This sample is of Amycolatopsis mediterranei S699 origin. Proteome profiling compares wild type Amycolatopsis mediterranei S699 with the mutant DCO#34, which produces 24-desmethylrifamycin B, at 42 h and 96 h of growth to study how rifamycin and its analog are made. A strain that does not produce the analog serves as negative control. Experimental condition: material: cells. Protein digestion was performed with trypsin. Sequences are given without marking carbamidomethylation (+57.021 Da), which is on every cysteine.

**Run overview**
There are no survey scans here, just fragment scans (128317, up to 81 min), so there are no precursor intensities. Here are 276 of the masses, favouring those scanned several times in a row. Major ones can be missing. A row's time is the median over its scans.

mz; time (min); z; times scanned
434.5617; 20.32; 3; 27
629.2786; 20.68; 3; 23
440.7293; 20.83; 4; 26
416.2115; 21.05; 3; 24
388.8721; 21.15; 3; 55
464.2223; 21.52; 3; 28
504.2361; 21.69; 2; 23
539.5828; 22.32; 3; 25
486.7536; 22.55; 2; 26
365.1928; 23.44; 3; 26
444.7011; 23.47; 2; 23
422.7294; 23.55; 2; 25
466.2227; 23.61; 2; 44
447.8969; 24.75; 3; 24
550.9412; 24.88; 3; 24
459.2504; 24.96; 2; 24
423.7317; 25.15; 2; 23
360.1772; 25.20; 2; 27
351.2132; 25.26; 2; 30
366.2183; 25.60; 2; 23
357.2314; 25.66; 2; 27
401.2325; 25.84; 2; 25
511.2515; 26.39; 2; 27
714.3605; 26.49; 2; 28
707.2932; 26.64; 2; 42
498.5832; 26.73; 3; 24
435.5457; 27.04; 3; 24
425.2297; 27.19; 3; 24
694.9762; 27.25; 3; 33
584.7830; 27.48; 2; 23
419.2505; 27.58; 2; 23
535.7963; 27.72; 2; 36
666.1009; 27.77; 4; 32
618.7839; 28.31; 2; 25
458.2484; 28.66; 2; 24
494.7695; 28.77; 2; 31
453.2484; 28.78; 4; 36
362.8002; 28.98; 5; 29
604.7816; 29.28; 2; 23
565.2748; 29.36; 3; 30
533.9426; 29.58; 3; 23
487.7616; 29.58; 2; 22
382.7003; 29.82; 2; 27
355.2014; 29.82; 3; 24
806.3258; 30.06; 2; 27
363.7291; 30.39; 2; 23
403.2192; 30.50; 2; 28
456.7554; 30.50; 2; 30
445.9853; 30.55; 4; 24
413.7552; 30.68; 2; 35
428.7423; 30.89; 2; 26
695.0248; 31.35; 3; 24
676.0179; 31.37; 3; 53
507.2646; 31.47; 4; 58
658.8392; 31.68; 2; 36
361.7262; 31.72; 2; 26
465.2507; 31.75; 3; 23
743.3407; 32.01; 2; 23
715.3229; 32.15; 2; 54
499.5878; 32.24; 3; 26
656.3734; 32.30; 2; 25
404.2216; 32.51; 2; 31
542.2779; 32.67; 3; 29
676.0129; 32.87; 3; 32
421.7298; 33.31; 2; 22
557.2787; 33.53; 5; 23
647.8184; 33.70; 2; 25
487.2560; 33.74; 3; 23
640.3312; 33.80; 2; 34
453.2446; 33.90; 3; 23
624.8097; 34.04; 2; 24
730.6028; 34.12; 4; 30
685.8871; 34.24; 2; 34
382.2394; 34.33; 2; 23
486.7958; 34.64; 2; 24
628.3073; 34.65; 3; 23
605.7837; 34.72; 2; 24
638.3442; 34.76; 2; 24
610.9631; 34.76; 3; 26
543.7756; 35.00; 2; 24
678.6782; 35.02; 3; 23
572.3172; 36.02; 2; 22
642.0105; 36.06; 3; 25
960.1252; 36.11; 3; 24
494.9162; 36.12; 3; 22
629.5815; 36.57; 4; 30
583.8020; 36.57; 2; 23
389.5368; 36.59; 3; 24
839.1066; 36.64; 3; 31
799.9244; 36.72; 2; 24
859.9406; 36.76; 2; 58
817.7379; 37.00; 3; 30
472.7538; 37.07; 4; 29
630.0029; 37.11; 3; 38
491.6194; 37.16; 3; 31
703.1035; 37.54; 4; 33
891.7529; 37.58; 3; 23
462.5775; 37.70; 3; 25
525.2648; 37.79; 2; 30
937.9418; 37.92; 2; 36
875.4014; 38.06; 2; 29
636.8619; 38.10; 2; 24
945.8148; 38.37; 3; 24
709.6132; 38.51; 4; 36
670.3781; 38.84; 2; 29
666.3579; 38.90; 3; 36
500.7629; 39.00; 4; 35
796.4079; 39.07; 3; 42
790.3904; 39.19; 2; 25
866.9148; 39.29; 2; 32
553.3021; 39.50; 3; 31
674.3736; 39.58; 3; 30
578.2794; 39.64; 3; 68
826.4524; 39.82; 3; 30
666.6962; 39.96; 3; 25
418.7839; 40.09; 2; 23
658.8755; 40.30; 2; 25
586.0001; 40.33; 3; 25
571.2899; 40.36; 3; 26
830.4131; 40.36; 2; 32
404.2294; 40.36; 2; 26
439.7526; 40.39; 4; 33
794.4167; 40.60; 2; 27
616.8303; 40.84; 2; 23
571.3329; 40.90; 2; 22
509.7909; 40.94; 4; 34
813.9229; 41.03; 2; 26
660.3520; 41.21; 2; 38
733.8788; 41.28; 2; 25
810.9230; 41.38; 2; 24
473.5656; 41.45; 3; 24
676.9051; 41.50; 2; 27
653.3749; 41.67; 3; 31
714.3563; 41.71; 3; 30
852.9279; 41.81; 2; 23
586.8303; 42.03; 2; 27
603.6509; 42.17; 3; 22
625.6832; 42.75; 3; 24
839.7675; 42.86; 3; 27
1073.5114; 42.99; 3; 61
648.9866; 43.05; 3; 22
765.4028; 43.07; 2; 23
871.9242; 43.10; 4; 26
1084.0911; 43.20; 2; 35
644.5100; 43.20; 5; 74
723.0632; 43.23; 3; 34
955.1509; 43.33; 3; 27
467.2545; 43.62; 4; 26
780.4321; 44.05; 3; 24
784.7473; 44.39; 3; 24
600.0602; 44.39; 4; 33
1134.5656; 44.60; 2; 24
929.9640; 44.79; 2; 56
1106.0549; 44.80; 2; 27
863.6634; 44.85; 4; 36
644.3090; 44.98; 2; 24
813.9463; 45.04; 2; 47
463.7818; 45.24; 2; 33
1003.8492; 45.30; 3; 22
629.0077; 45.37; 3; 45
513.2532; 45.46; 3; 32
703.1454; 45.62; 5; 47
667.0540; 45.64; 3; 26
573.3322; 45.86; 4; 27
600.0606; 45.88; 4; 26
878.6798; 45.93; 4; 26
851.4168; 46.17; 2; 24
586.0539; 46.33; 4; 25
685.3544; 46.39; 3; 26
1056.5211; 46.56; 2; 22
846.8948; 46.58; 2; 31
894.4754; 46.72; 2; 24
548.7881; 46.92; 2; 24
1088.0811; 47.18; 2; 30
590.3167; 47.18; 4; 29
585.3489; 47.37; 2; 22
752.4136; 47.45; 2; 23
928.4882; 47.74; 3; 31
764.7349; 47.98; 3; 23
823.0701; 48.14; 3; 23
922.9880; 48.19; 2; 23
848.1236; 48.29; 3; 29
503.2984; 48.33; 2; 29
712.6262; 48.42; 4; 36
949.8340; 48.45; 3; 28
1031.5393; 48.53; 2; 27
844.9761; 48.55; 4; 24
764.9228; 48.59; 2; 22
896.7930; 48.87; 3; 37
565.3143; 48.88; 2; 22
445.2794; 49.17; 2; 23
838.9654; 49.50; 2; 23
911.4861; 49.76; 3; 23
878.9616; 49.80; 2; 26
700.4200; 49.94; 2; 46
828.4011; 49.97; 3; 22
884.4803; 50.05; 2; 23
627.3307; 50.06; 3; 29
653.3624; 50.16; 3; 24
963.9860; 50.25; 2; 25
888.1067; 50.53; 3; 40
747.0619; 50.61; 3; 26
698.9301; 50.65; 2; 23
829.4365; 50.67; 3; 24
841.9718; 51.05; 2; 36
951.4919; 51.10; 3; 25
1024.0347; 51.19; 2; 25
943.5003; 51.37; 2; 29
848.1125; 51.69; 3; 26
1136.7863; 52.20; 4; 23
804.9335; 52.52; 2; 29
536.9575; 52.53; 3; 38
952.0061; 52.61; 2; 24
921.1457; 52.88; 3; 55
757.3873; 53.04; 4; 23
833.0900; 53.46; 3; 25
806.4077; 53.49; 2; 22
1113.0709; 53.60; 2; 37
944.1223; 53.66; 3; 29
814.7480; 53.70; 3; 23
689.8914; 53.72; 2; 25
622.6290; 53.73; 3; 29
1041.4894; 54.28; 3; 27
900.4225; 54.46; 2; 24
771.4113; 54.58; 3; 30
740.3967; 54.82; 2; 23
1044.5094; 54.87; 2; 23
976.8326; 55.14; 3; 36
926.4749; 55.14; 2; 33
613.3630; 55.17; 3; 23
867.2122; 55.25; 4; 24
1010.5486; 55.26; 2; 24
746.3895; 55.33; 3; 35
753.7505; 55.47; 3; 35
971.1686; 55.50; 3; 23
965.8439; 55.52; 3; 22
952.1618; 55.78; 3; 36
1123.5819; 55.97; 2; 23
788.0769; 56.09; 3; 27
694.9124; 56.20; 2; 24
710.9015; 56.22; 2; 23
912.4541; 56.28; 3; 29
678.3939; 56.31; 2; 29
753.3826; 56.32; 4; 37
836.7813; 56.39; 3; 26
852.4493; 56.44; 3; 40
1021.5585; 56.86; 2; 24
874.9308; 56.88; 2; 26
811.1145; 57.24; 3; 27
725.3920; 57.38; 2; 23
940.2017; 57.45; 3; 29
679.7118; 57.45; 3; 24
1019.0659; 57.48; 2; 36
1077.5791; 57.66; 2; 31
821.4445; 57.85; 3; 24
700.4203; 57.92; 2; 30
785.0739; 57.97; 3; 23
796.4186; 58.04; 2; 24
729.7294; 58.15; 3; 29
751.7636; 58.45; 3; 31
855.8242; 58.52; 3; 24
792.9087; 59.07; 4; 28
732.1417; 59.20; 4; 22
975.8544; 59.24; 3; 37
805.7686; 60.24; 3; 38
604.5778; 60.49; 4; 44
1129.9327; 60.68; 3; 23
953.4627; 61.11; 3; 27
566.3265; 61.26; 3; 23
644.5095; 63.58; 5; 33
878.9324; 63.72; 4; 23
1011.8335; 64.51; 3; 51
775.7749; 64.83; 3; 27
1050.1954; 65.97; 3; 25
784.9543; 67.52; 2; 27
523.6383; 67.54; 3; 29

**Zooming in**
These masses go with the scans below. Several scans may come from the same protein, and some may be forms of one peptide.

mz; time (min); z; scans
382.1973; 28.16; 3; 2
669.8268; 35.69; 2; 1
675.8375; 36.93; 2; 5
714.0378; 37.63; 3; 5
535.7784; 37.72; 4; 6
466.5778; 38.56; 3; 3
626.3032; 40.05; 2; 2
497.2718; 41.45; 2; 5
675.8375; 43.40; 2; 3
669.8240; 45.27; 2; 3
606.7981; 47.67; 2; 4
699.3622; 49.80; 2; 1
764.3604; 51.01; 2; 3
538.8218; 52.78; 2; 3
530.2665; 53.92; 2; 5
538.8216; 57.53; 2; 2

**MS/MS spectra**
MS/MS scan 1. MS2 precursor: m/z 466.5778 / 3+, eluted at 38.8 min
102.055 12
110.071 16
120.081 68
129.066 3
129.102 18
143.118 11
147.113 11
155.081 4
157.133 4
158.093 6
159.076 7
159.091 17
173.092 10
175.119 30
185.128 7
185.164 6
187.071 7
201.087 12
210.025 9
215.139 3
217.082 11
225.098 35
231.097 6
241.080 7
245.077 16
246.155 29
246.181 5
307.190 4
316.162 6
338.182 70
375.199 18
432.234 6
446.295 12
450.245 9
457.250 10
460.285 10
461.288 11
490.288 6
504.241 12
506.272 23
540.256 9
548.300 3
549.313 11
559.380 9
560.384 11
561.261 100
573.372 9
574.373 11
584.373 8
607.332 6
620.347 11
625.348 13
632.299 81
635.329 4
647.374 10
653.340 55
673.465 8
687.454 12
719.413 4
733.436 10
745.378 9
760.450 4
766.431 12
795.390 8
Assigned peaks: 175.119 y1, 246.155 y2, 375.199 y3, 504.241 y4, 561.261 y5, 632.299 y6, 745.378 y7, 225.098 b2, 338.182 b3, 506.272 b5, 653.340 b6, 766.431 b7, 158.093 y1-NH3, 635.329 b6-H2O, 625.348 a6, 129.066 int(AG), 157.133 int(LA-CO), 159.076 int(GE-CO), 173.092 int(EA-CO), 185.128 int(LA), 187.071 int(GE), 201.087 int(EA), 316.162 int(PAF), 102.055 imm E, 110.071 imm H, 120.081 imm F
Top hit: SHIPAFLAGEEAR (firm, 99%)

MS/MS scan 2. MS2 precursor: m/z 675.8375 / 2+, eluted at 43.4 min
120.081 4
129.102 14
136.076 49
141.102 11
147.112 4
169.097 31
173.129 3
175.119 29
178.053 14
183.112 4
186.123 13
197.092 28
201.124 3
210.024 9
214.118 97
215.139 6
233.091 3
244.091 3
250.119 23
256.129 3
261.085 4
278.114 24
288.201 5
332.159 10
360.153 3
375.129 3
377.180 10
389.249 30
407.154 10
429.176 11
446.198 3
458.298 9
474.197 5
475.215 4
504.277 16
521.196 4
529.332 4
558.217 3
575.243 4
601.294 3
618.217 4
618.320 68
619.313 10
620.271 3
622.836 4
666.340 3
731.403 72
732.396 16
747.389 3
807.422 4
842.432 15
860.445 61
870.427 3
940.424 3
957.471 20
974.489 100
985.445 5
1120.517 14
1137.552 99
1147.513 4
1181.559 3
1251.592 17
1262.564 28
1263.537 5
Assigned peaks: 175.119 y1, 288.201 y2, 389.249 y3, 504.277 y4, 618.320 y5, 731.403 y6, 860.445 y7, 974.489 y8, 1137.552 y9, 1251.592 y10, 214.118 b2, 377.180 b3, 620.271 b5, 601.294 y5-NH3, 842.432 y7-H2O, 1120.517 y9-NH3, 197.092 b2-NH3, 360.153 b3-NH3, 474.197 b4-NH3, 186.123 a2, 215.139 int(TI), 244.091 int(NE), 250.119 int(NY-CO), 278.114 int(NY), 407.154 int(YNE), 521.196 int(NYNE), 136.076 imm Y
Top hit: VNYNELNDTIR (firm, 99%)

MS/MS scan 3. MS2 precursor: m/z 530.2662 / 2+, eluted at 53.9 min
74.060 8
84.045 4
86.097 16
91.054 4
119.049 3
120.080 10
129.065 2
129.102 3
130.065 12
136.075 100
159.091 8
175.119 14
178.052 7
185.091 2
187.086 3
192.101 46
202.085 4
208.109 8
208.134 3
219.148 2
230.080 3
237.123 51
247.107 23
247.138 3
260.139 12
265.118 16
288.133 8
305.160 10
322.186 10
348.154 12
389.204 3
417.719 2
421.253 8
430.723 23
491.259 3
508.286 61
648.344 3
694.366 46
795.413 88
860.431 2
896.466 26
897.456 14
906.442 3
Assigned peaks: 175.119 y1, 322.186 y2, 421.253 y3, 508.286 y4, 694.366 y5, 795.413 y6, 896.466 y7, 265.118 b2, 305.160 y2-NH3, 491.259 y4-NH3, 389.204 y6-H2O(2+), 247.107 b2-H2O, 348.154 b3-H2O, 237.123 a2, 260.139 int(TW-CO), 288.133 int(TW), 74.060 imm T, 120.080 imm F, 136.075 imm Y, 159.091 imm W
Top hit: YTTWSVFR (firm, 99%)

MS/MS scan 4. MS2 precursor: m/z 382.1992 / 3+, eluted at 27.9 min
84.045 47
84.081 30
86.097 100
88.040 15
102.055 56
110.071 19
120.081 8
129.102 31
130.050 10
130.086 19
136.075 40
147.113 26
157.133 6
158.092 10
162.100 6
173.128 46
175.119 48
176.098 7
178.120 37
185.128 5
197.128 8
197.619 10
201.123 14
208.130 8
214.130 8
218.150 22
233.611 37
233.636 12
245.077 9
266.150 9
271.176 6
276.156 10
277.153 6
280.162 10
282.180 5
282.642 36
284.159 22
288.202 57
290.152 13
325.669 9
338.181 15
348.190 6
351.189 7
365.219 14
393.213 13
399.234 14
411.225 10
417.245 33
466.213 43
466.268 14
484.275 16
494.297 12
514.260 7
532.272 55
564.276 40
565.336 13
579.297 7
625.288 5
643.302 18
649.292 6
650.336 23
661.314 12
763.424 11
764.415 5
Assigned peaks: -
Top hit: none found
Several fragments fit a peptide of similar m/z: GRHDLALYAK, 3+, precursor 381.88. Ions: 147.113 y1, 214.130 b2, 218.150 y2, 351.189 b3, 466.213 b4, 494.297 y4, 565.336 y5, 579.297 b5, 650.336 b6, 763.424 b7

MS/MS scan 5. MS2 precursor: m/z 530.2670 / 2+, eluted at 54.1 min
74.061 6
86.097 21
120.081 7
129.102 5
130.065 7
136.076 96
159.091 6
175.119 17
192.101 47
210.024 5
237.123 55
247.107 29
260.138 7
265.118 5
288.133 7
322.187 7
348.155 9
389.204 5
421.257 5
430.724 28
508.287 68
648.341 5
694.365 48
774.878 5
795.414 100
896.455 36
The same precursor as scan 3 and at about the same time. Recurring here: scan 3's b2, y1, y2, y3, y4, y5, y6 and y7.
Assigned peaks: 175.119 y1, 322.187 y2, 421.257 y3, 508.287 y4, 694.365 y5, 795.414 y6, 896.455 y7, 265.118 b2, 389.204 y6-H2O(2+), 247.107 b2-H2O, 348.155 b3-H2O, 237.123 a2, 260.138 int(TW-CO), 288.133 int(TW), 74.061 imm T, 120.081 imm F, 136.076 imm Y, 159.091 imm W
Top hit: YTTWSVFR (firm, 99%)

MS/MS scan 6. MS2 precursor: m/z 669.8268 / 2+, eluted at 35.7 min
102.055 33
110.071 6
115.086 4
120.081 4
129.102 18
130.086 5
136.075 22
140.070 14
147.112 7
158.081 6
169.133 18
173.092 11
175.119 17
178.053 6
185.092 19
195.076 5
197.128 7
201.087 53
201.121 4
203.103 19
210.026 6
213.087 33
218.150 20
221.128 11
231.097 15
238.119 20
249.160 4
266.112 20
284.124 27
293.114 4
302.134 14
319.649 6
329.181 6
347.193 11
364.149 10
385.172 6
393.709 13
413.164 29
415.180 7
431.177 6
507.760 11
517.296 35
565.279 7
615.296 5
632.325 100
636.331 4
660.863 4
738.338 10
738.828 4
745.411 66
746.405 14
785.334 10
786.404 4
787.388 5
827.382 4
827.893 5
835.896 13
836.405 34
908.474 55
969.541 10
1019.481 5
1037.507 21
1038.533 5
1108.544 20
Assigned peaks: 147.112 y1, 218.150 y2, 347.193 y3, 517.296 y5, 632.325 y6, 745.411 y7, 908.474 y8, 1037.507 y9, 1108.544 y10, 231.097 b2, 302.134 b3, 431.177 b4, 129.102 y1-H2O, 130.086 y1-NH3, 201.121 y2-NH3, 329.181 y3-H2O, 615.296 y6-NH3, 213.087 b2-H2O, 284.124 b3-H2O, 413.164 b4-H2O, 102.055 a1, 203.103 a2, 173.092 int(TA), 201.087 int(AE), 293.114 int(EY), 364.149 int(AEY), 415.180 int(DGLE), 136.075 imm Y
Top hit: ETAEYLDGLEAK (firm, 99%)

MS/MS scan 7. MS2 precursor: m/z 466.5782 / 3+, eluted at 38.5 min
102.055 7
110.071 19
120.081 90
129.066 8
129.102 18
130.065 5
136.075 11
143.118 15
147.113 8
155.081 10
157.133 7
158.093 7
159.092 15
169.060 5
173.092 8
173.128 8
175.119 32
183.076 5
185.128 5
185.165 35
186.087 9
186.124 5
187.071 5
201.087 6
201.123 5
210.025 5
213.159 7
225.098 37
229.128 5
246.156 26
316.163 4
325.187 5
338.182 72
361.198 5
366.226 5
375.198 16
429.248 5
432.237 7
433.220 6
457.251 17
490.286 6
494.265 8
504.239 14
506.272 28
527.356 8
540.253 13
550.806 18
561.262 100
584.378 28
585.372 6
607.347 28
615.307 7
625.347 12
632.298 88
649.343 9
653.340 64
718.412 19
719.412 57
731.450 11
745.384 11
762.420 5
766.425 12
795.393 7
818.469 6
Same precursor as scan 1 and at about the same time. Recurring here: scan 1's b7, y1, y2, y3, y4, y5, y6 and y7.
Assigned peaks: 175.119 y1, 246.156 y2, 375.198 y3, 504.239 y4, 561.262 y5, 632.298 y6, 745.384 y7, 225.098 b2, 338.182 b3, 506.272 b5, 653.340 b6, 766.425 b7, 158.093 y1-NH3, 229.128 y2-NH3, 625.347 a6, 129.066 int(AG), 157.133 int(LA-CO), 169.060 int(GE-H2O), 173.092 int(EA-CO), 183.076 int(EA-H2O), 185.128 int(LA), 187.071 int(GE), 201.087 int(EA), 316.163 int(PAF), 429.248 int(IPAF), 102.055 imm E, 110.071 imm H, 120.081 imm F
Top hit: SHIPAFLAGEEAR (firm, 99%)

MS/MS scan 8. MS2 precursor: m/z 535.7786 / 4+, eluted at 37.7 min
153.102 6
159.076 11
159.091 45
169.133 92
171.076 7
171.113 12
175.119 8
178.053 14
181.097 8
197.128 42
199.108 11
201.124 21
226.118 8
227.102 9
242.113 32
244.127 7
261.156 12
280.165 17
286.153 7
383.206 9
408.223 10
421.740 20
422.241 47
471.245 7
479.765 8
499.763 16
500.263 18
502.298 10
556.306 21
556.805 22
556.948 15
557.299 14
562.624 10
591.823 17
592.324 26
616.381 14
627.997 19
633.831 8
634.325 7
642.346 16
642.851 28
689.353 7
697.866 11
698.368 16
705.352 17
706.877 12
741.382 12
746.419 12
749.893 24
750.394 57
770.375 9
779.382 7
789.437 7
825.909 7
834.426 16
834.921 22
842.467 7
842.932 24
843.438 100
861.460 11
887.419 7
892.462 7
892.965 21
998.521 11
Assigned peaks: 261.156 y2, 408.223 y3, 705.352 y6, 861.460 y7, 998.521 y8, 499.763 y8(2+), 556.306 y9(2+), 591.823 y10(2+), 642.346 y11(2+), 471.245 y12(3+), 749.893 y13(2+), 500.263 y13(3+), 842.932 y14(2+), 892.462 y15(2+), 159.076 b2, 244.127 y2-NH3, 843.438 y7-H2O, 633.831 y11-NH3(2+), 697.866 y12-NH3(2+), 741.382 y13-NH3(2+), 834.426 y14-NH3(2+), 242.113 b3-H2O, 383.206 int(PVW), 159.091 imm W, 556.805 y9(2+) 13C, 698.368 y12-NH3(2+) 13C, 834.921 y14-NH3(2+) 13C
Top hit: ASTPVWSQTALHRPAEFNK (firm, 99%)

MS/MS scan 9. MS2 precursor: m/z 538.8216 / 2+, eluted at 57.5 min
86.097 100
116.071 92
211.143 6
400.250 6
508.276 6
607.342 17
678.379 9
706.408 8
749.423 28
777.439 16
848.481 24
Assigned peaks: 116.071 y1, 607.342 b6, 706.408 b7, 777.439 b8, 848.481 b9, 211.143 y2-H2O, 508.276 int(PPAEL), 86.097 imm L/I
Top hit: VPPAELVAALP (firm, 99%)

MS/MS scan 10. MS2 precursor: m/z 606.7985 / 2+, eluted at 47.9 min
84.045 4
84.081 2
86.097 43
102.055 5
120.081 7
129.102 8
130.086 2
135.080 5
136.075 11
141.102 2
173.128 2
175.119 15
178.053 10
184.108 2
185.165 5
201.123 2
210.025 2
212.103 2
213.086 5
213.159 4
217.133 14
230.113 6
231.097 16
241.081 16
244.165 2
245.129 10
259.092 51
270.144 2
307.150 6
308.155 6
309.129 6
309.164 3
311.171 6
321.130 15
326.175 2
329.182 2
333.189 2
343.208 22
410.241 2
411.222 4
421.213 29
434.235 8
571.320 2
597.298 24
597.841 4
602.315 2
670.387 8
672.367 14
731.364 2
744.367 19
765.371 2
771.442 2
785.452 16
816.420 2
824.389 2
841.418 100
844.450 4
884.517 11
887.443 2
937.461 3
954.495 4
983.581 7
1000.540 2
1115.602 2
Assigned peaks: 175.119 y1, 333.189 y3, 434.235 y4, 597.298 y5, 744.367 y6, 841.418 y7, 421.213 y7(2+), 954.495 y8, 259.092 b2, 824.389 y7-NH3, 241.081 b2-H2O, 102.055 a1, 231.097 a2, 217.133 int(PF-CO), 245.129 int(PF), 84.045 imm E-H2O, 86.097 imm L/I, 120.081 imm F, 136.075 imm Y
Top hit: EEIPFYTGTR (firm, 99%)

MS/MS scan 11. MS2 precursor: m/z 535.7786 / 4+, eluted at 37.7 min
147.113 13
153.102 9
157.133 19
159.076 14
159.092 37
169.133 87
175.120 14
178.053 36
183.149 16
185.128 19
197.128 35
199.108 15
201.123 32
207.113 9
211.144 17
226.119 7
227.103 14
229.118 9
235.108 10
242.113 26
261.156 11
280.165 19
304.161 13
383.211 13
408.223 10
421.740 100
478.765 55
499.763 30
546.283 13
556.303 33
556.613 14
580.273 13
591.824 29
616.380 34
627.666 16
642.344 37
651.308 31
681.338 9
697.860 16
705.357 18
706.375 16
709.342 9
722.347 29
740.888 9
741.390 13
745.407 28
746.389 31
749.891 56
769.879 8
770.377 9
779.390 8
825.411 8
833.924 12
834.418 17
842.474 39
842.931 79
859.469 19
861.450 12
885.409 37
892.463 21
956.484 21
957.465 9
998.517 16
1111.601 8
The same precursor as scan 8 and at about the same time. Shared peaks include scan 8's y8, y8(2+), y9(2+), y10(2+), y11(2+), y13(2+), y14(2+) and y15(2+).
Assigned peaks: 147.113 y1, 261.156 y2, 408.223 y3, 705.357 y6, 861.450 y7, 998.517 y8, 499.763 y8(2+), 1111.601 y9, 556.303 y9(2+), 591.824 y10(2+), 642.344 y11(2+), 706.375 y12(2+), 749.891 y13(2+), 842.931 y14(2+), 892.463 y15(2+), 627.666 y16(3+), 159.076 b2, 697.860 y12-NH3(2+), 740.888 y13-H2O(2+), 833.924 y14-H2O(2+), 834.418 y14-NH3(2+), 242.113 b3-H2O, 383.211 int(PVW), 159.092 imm W, 741.390 y13-H2O(2+) 13C
Top hit: ASTPVWSQTALHRPAEFNK (firm, 99%)
Probable co-eluting peptide: LAYAAFEER, 2+, precursor 535.27. Ions: 175.120 y1, 185.128 b2, 304.161 y2, 580.273 y4, 651.308 y5, 722.347 y6, 885.409 y7

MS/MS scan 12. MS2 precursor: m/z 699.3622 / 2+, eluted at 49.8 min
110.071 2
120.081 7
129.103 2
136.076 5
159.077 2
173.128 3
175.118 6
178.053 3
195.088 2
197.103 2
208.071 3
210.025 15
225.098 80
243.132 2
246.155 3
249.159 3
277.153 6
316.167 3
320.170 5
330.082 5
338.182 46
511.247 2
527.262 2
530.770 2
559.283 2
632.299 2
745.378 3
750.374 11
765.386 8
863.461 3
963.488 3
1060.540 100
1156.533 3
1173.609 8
Same neutral mass as scan 1, at another charge, but 11 min later. Shared peaks include scan 1's b2, b3, y1, y2, y6 and y7.
Assigned peaks: 175.118 y1, 246.155 y2, 632.299 y6, 745.378 y7, 963.488 y9, 1060.540 y10, 530.770 y10(2+), 225.098 b2, 338.182 b3, 320.170 b3-H2O, 197.103 a2, 316.167 int(PAF), 110.071 imm H, 120.081 imm F
Top hit: SHIPAFLAGEEAR (firm, 99%)

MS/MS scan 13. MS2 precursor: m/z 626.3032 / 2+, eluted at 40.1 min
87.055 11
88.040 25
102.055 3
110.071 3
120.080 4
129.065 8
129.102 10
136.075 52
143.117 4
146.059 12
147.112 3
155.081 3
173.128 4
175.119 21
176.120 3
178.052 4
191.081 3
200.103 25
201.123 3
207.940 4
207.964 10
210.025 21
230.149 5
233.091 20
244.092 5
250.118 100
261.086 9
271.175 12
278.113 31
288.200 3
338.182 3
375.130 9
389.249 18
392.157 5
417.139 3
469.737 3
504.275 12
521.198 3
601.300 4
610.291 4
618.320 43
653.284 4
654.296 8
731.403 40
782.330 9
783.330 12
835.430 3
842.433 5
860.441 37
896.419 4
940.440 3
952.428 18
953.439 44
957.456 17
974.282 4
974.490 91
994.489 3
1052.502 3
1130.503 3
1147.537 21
Relative to scan 2, the neutral mass is about 99.07 Da lighter. Shared peaks include that scan's y1, y2, y3, y4, y5, y6, y7 and y8. Shifted by that mass: scan 2's b3 to 278.113 (b2 here), b5 to 521.198 (b4 here).
Assigned peaks: 175.119 y1, 288.200 y2, 389.249 y3, 504.275 y4, 618.320 y5, 731.403 y6, 860.441 y7, 974.490 y8, 278.113 b2, 392.157 b3, 521.198 b4, 271.175 y2-NH3, 842.433 y7-H2O, 957.456 y8-NH3, 261.086 b2-NH3, 375.130 b3-NH3, 87.055 a1, 250.118 a2, 244.092 int(NE), 88.040 imm D, 102.055 imm E, 136.075 imm Y, 176.120 y1 13C
Top hit: NYNELNDTIR (firm, 99%)

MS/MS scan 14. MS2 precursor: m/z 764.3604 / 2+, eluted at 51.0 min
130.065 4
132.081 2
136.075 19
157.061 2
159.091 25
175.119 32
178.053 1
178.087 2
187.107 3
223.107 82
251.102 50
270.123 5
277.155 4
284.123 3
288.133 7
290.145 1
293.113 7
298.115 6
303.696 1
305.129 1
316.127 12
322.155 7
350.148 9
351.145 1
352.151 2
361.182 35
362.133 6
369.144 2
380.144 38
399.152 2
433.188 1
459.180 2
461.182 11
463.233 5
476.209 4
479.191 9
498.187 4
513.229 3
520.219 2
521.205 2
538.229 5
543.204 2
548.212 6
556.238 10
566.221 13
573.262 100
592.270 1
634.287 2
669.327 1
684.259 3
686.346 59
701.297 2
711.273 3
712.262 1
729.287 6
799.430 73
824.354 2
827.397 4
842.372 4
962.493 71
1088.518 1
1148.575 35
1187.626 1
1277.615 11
Assigned peaks: 175.119 y1, 290.145 y2, 361.182 y3, 476.209 y4, 573.262 y5, 686.346 y6, 799.430 y7, 962.493 y8, 1148.575 y9, 1277.615 y10, 251.102 b2, 380.144 b3, 566.221 b4, 729.287 b5, 842.372 b6, 459.180 y4-NH3, 556.238 y5-NH3, 362.133 b3-H2O, 548.212 b4-H2O, 711.273 b5-H2O, 824.354 b6-H2O, 223.107 a2, 352.151 a3, 538.229 a4, 701.297 a5, 277.155 int(YL), 284.123 int(PDA), 288.133 int(EW-CO), 293.113 int(YE), 316.127 int(EW), 322.155 int(WY-CO), 350.148 int(WY), 399.152 int(PDAD), 461.182 int(YEW-H2O), 463.233 int(WYL), 479.191 int(YEW), 136.075 imm Y, 159.091 imm W
Top hit: SYEWYLLPDADR (firm, 99%)

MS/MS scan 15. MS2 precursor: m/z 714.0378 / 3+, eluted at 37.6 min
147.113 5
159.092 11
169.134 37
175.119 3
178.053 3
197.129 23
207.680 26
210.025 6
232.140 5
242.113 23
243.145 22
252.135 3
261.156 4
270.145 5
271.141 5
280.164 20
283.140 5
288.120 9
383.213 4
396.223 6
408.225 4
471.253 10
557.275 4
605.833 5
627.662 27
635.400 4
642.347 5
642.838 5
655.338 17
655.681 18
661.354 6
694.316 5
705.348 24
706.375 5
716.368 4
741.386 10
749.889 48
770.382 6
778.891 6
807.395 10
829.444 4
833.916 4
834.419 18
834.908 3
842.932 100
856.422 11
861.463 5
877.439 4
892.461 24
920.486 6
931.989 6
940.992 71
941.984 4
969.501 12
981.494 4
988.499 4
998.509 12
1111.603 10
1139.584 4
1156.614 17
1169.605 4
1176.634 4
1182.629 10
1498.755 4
The same neutral mass as scan 8, at another charge and at about the same time. The peaks in common include scan 8's y3, y6, y7, y8, y11(2+), y13(2+), y14(2+) and y15(2+).
Assigned peaks: 147.113 y1, 261.156 y2, 408.225 y3, 705.348 y6, 861.463 y7, 998.509 y8, 1111.603 y9, 1182.629 y10, 642.347 y11(2+), 706.375 y12(2+), 1498.755 y13, 749.889 y13(2+), 842.932 y14(2+), 892.461 y15(2+), 940.992 y16(2+), 627.662 y16(3+), 243.145 y2-H2O, 981.494 y8-NH3, 741.386 y13-NH3(2+), 833.916 y14-H2O(2+), 834.419 y14-NH3(2+), 931.989 y16-H2O(2+), 242.113 b3-H2O, 988.499 b18-H2O(2+), 169.134 int(PV-CO), 197.129 int(PV), 159.092 imm W
Top hit: ASTPVWSQTALHRPAEFNK (firm, 99%)

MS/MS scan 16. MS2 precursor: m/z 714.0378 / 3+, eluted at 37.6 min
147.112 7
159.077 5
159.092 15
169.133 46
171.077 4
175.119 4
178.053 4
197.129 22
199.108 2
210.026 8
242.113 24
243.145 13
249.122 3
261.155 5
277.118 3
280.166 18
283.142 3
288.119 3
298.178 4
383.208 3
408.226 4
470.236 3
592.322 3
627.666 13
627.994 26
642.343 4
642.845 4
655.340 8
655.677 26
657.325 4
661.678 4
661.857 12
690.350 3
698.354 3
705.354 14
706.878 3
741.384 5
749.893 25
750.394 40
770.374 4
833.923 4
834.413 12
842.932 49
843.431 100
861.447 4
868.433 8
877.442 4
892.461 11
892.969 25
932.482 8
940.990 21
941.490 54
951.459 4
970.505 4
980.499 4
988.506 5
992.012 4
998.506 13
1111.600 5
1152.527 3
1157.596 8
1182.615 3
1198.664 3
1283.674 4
The same precursor as scan 15 and at about the same time. Shared peaks include scan 15's y9, y10, y11(2+), y13(2+), y14(2+), y15(2+), y16(2+) and y16(3+).
Assigned peaks: 147.112 y1, 261.155 y2, 408.226 y3, 705.354 y6, 861.447 y7, 998.506 y8, 1111.600 y9, 1182.615 y10, 1283.674 y11, 642.343 y11(2+), 749.893 y13(2+), 842.932 y14(2+), 892.461 y15(2+), 940.990 y16(2+), 627.666 y16(3+), 690.350 y18(3+), 159.077 b2, 243.145 y2-H2O, 843.431 y7-H2O, 980.499 y8-H2O, 741.384 y13-NH3(2+), 833.923 y14-H2O(2+), 834.413 y14-NH3(2+), 932.482 y16-NH3(2+), 242.113 b3-H2O, 988.506 b18-H2O(2+), 169.133 int(PV-CO), 197.129 int(PV), 199.108 int(TP), 249.122 int(EF-CO), 277.118 int(EF), 383.208 int(PVW), 470.236 int(PVWS), 159.092 imm W, 627.994 y16(3+) 13C, 642.845 y11(2+) 13C, 750.394 y13(2+) 13C
Top hit: ASTPVWSQTALHRPAEFNK (firm, 99%)

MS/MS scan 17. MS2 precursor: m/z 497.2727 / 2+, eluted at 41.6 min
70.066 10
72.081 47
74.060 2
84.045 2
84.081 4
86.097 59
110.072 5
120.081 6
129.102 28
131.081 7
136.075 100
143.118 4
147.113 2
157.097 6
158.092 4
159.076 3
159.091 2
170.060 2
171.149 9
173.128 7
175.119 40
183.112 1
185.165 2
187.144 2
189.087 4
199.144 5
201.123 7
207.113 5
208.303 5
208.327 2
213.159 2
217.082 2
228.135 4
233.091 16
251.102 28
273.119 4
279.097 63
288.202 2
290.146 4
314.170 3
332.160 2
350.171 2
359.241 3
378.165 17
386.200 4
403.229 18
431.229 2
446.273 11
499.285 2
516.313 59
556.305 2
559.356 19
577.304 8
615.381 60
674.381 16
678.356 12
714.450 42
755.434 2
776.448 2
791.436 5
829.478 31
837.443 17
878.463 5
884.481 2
Assigned peaks: 175.119 y1, 288.202 y2, 359.241 y3, 446.273 y4, 559.356 y5, 674.381 y6, 837.443 y7, 157.097 b2, 158.092 y1-NH3, 129.102 a2, 131.081 int(SA-CO), 159.076 int(SA), 173.128 int(LS-CO), 183.112 int(LS-H2O), 201.123 int(LS), 72.081 imm V, 86.097 imm L/I, 136.075 imm Y
Top hit: GVYDLSALR (firm, 98%)
Probable co-eluting peptide: YDVVLLDR, 2+, precursor 496.77. Ions: 279.097 b2, 290.146 y2, 378.165 b3, 403.229 y3, 516.313 y4, 615.381 y5, 714.450 y6, 829.478 y7

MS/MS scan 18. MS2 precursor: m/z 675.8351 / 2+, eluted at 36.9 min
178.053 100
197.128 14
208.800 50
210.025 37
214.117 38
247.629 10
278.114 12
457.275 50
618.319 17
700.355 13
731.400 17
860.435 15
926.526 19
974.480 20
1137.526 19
The same precursor as scan 2, but 6 min earlier. Shared peaks include scan 2's b2, y5, y6, y7, y8 and y9.
Assigned peaks: 618.319 y5, 731.400 y6, 860.435 y7, 974.480 y8, 1137.526 y9, 214.117 b2
Top hit: VNYNELNDTIR (firm, 99%)

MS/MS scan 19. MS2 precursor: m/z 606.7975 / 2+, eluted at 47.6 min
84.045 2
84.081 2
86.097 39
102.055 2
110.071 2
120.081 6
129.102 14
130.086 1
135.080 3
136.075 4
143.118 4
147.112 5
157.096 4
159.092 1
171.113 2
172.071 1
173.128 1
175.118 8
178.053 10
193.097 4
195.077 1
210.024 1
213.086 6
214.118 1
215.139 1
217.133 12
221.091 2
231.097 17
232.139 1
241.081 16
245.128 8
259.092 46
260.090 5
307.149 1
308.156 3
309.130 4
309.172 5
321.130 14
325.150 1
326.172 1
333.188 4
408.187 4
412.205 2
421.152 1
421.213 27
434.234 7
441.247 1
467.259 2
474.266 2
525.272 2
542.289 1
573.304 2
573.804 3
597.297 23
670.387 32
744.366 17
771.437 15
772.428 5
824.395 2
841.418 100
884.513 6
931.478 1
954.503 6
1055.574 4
The same precursor as scan 10 and at about the same time. Shared peaks include scan 10's y1, y3, y4, y5, y6, y7, y7(2+) and y8.
Assigned peaks: 175.118 y1, 333.188 y3, 434.234 y4, 597.297 y5, 744.366 y6, 841.418 y7, 421.213 y7(2+), 954.503 y8, 259.092 b2, 824.395 y7-NH3, 412.205 y7-H2O(2+), 241.081 b2-H2O, 102.055 a1, 231.097 a2, 217.133 int(PF-CO), 245.128 int(PF), 84.045 imm E-H2O, 86.097 imm L/I, 120.081 imm F, 136.075 imm Y
Top hit: EEIPFYTGTR (firm, 99%)

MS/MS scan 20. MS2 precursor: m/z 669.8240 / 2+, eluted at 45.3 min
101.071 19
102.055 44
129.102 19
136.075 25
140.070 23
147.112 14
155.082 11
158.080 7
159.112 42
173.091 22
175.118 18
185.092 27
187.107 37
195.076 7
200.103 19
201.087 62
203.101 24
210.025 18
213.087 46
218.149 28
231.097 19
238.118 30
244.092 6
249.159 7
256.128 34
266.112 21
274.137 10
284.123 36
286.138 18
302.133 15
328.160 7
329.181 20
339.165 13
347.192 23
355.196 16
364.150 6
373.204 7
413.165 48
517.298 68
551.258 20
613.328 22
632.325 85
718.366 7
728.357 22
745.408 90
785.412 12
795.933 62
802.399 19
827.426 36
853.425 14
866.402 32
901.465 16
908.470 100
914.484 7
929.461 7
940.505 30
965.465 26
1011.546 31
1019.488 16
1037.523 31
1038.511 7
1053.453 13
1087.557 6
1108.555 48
Same precursor as scan 6, but 10 min later. Recurring here: that scan's y2, y3, y5, y6, y7, y8, y9 and y10.
Assigned peaks: 147.112 y1, 218.149 y2, 347.192 y3, 517.298 y5, 632.325 y6, 745.408 y7, 373.204 y7(2+), 908.470 y8, 1037.523 y9, 1108.555 y10, 231.097 b2, 302.133 b3, 129.102 y1-H2O, 329.181 y3-H2O, 213.087 b2-H2O, 284.123 b3-H2O, 413.165 b4-H2O, 102.055 a1, 203.101 a2, 274.137 a3, 155.082 int(TA-H2O), 173.091 int(TA), 201.087 int(AE), 286.138 int(LDG), 364.150 int(AEY), 136.075 imm Y
Top hit: ETAEYLDGLEAK (firm, 99%)

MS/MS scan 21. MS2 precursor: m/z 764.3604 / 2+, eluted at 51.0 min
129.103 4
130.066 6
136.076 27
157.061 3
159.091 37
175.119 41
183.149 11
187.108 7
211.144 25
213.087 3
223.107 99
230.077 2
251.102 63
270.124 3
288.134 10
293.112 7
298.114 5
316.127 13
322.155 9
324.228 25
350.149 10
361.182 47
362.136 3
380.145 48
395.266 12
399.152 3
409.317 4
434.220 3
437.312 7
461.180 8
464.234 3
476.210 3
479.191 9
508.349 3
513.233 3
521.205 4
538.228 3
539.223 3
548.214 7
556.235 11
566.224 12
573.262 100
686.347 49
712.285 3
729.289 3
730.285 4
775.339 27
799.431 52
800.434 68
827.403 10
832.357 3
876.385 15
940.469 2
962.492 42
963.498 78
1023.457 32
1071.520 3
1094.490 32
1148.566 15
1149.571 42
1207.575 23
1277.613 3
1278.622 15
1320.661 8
The same precursor as scan 14 and at about the same time. Recurring here: that scan's y3, y4, y5, y6, y7, y8, y9 and y10.
Assigned peaks: 175.119 y1, 361.182 y3, 476.210 y4, 573.262 y5, 686.347 y6, 799.431 y7, 962.492 y8, 1148.566 y9, 1277.613 y10, 251.102 b2, 380.145 b3, 566.224 b4, 729.289 b5, 556.235 y5-NH3, 362.136 b3-H2O, 548.214 b4-H2O, 223.107 a2, 538.228 a4, 183.149 int(LP-CO), 211.144 int(LP), 213.087 int(PD), 288.134 int(EW-CO), 293.112 int(YE), 316.127 int(EW), 322.155 int(WY-CO), 324.228 int(LLP), 350.149 int(WY), 399.152 int(PDAD), 461.180 int(YEW-H2O), 479.191 int(YEW), 136.076 imm Y, 159.091 imm W
Top hit: SYEWYLLPDADR (firm, 99%)

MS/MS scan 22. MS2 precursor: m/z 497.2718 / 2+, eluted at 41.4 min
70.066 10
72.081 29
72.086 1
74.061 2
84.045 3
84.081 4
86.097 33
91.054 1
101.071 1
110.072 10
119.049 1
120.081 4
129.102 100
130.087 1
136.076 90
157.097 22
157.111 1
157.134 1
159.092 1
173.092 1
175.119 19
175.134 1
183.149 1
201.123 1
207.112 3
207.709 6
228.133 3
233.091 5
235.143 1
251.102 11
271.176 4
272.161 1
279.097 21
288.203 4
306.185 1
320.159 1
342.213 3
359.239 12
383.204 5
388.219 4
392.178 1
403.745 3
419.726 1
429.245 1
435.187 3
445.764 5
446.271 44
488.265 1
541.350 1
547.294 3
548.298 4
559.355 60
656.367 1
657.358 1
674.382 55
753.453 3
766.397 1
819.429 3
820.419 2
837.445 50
Same precursor as scan 17 and at about the same time. The peaks in common include that scan's b2, y1, y2, y3, y4, y5, y6 and y7.
Assigned peaks: 175.119 y1, 288.203 y2, 359.239 y3, 446.271 y4, 559.355 y5, 674.382 y6, 837.445 y7, 157.097 b2, 320.159 b3, 435.187 b4, 819.429 b8, 271.176 y2-NH3, 342.213 y3-NH3, 429.245 y4-NH3, 541.350 y5-H2O, 656.367 y6-H2O, 657.358 y6-NH3, 820.419 y7-NH3, 129.102 a2, 488.265 precursor-H2O(2+), 201.123 int(LS), 251.102 int(YD-CO), 272.161 int(LSA), 279.097 int(YD), 392.178 int(YDL), 72.081 imm V, 86.097 imm L/I, 136.076 imm Y
Top hit: GVYDLSALR (firm, 99%)

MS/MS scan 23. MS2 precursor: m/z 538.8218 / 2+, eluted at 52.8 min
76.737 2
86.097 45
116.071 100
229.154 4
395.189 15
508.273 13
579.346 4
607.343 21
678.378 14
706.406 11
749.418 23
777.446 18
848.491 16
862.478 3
The same precursor as scan 9, but 5 min earlier. The peaks in common include that scan's b6, b7, b8, b9 and y1.
Assigned peaks: 116.071 y1, 229.154 y2, 607.343 b6, 706.406 b7, 777.446 b8, 848.491 b9, 579.346 a6, 395.189 int(PPAE), 508.273 int(PPAEL), 86.097 imm L/I
Top hit: VPPAELVAALP (firm, 99%)

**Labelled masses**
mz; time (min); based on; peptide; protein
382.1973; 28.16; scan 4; unknown; -
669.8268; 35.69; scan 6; ETAEYLDGLEAK; chdC
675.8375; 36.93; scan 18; VNYNELNDTIR; chdC
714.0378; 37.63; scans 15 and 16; ASTPVWSQTALHRPAEFNK; chdC
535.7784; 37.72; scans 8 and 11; ASTPVWSQTALHRPAEFNK; chdC
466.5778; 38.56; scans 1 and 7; SHIPAFLAGEEAR; chdC
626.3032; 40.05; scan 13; NYNELNDTIR; chdC
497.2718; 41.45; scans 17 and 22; GVYDLSALR; chdC
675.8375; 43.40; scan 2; VNYNELNDTIR; chdC
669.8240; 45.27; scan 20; ETAEYLDGLEAK; chdC
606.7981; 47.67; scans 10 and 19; EEIPFYTGTR; chdC
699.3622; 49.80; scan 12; SHIPAFLAGEEAR; chdC
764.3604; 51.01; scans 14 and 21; SYEWYLLPDADR; chdC
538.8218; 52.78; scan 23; VPPAELVAALP; chdC
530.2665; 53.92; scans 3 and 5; YTTWSVFR; chdC
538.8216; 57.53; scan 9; VPPAELVAALP; chdC

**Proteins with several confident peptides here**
- Scans 1, 2, 3, 5, 6, 7, 8, 9, 10, 11, 12, 13, 14, 15, 16, 17, 18, 19, 20, 21, 22 and 23: 10 peptides of Coproheme decarboxylase (chdC, A0A9R0NV20). These scans cover residues 4-22, 38-49, 55-63, 95-126, 137-148 and 210-230 of its 230 residues.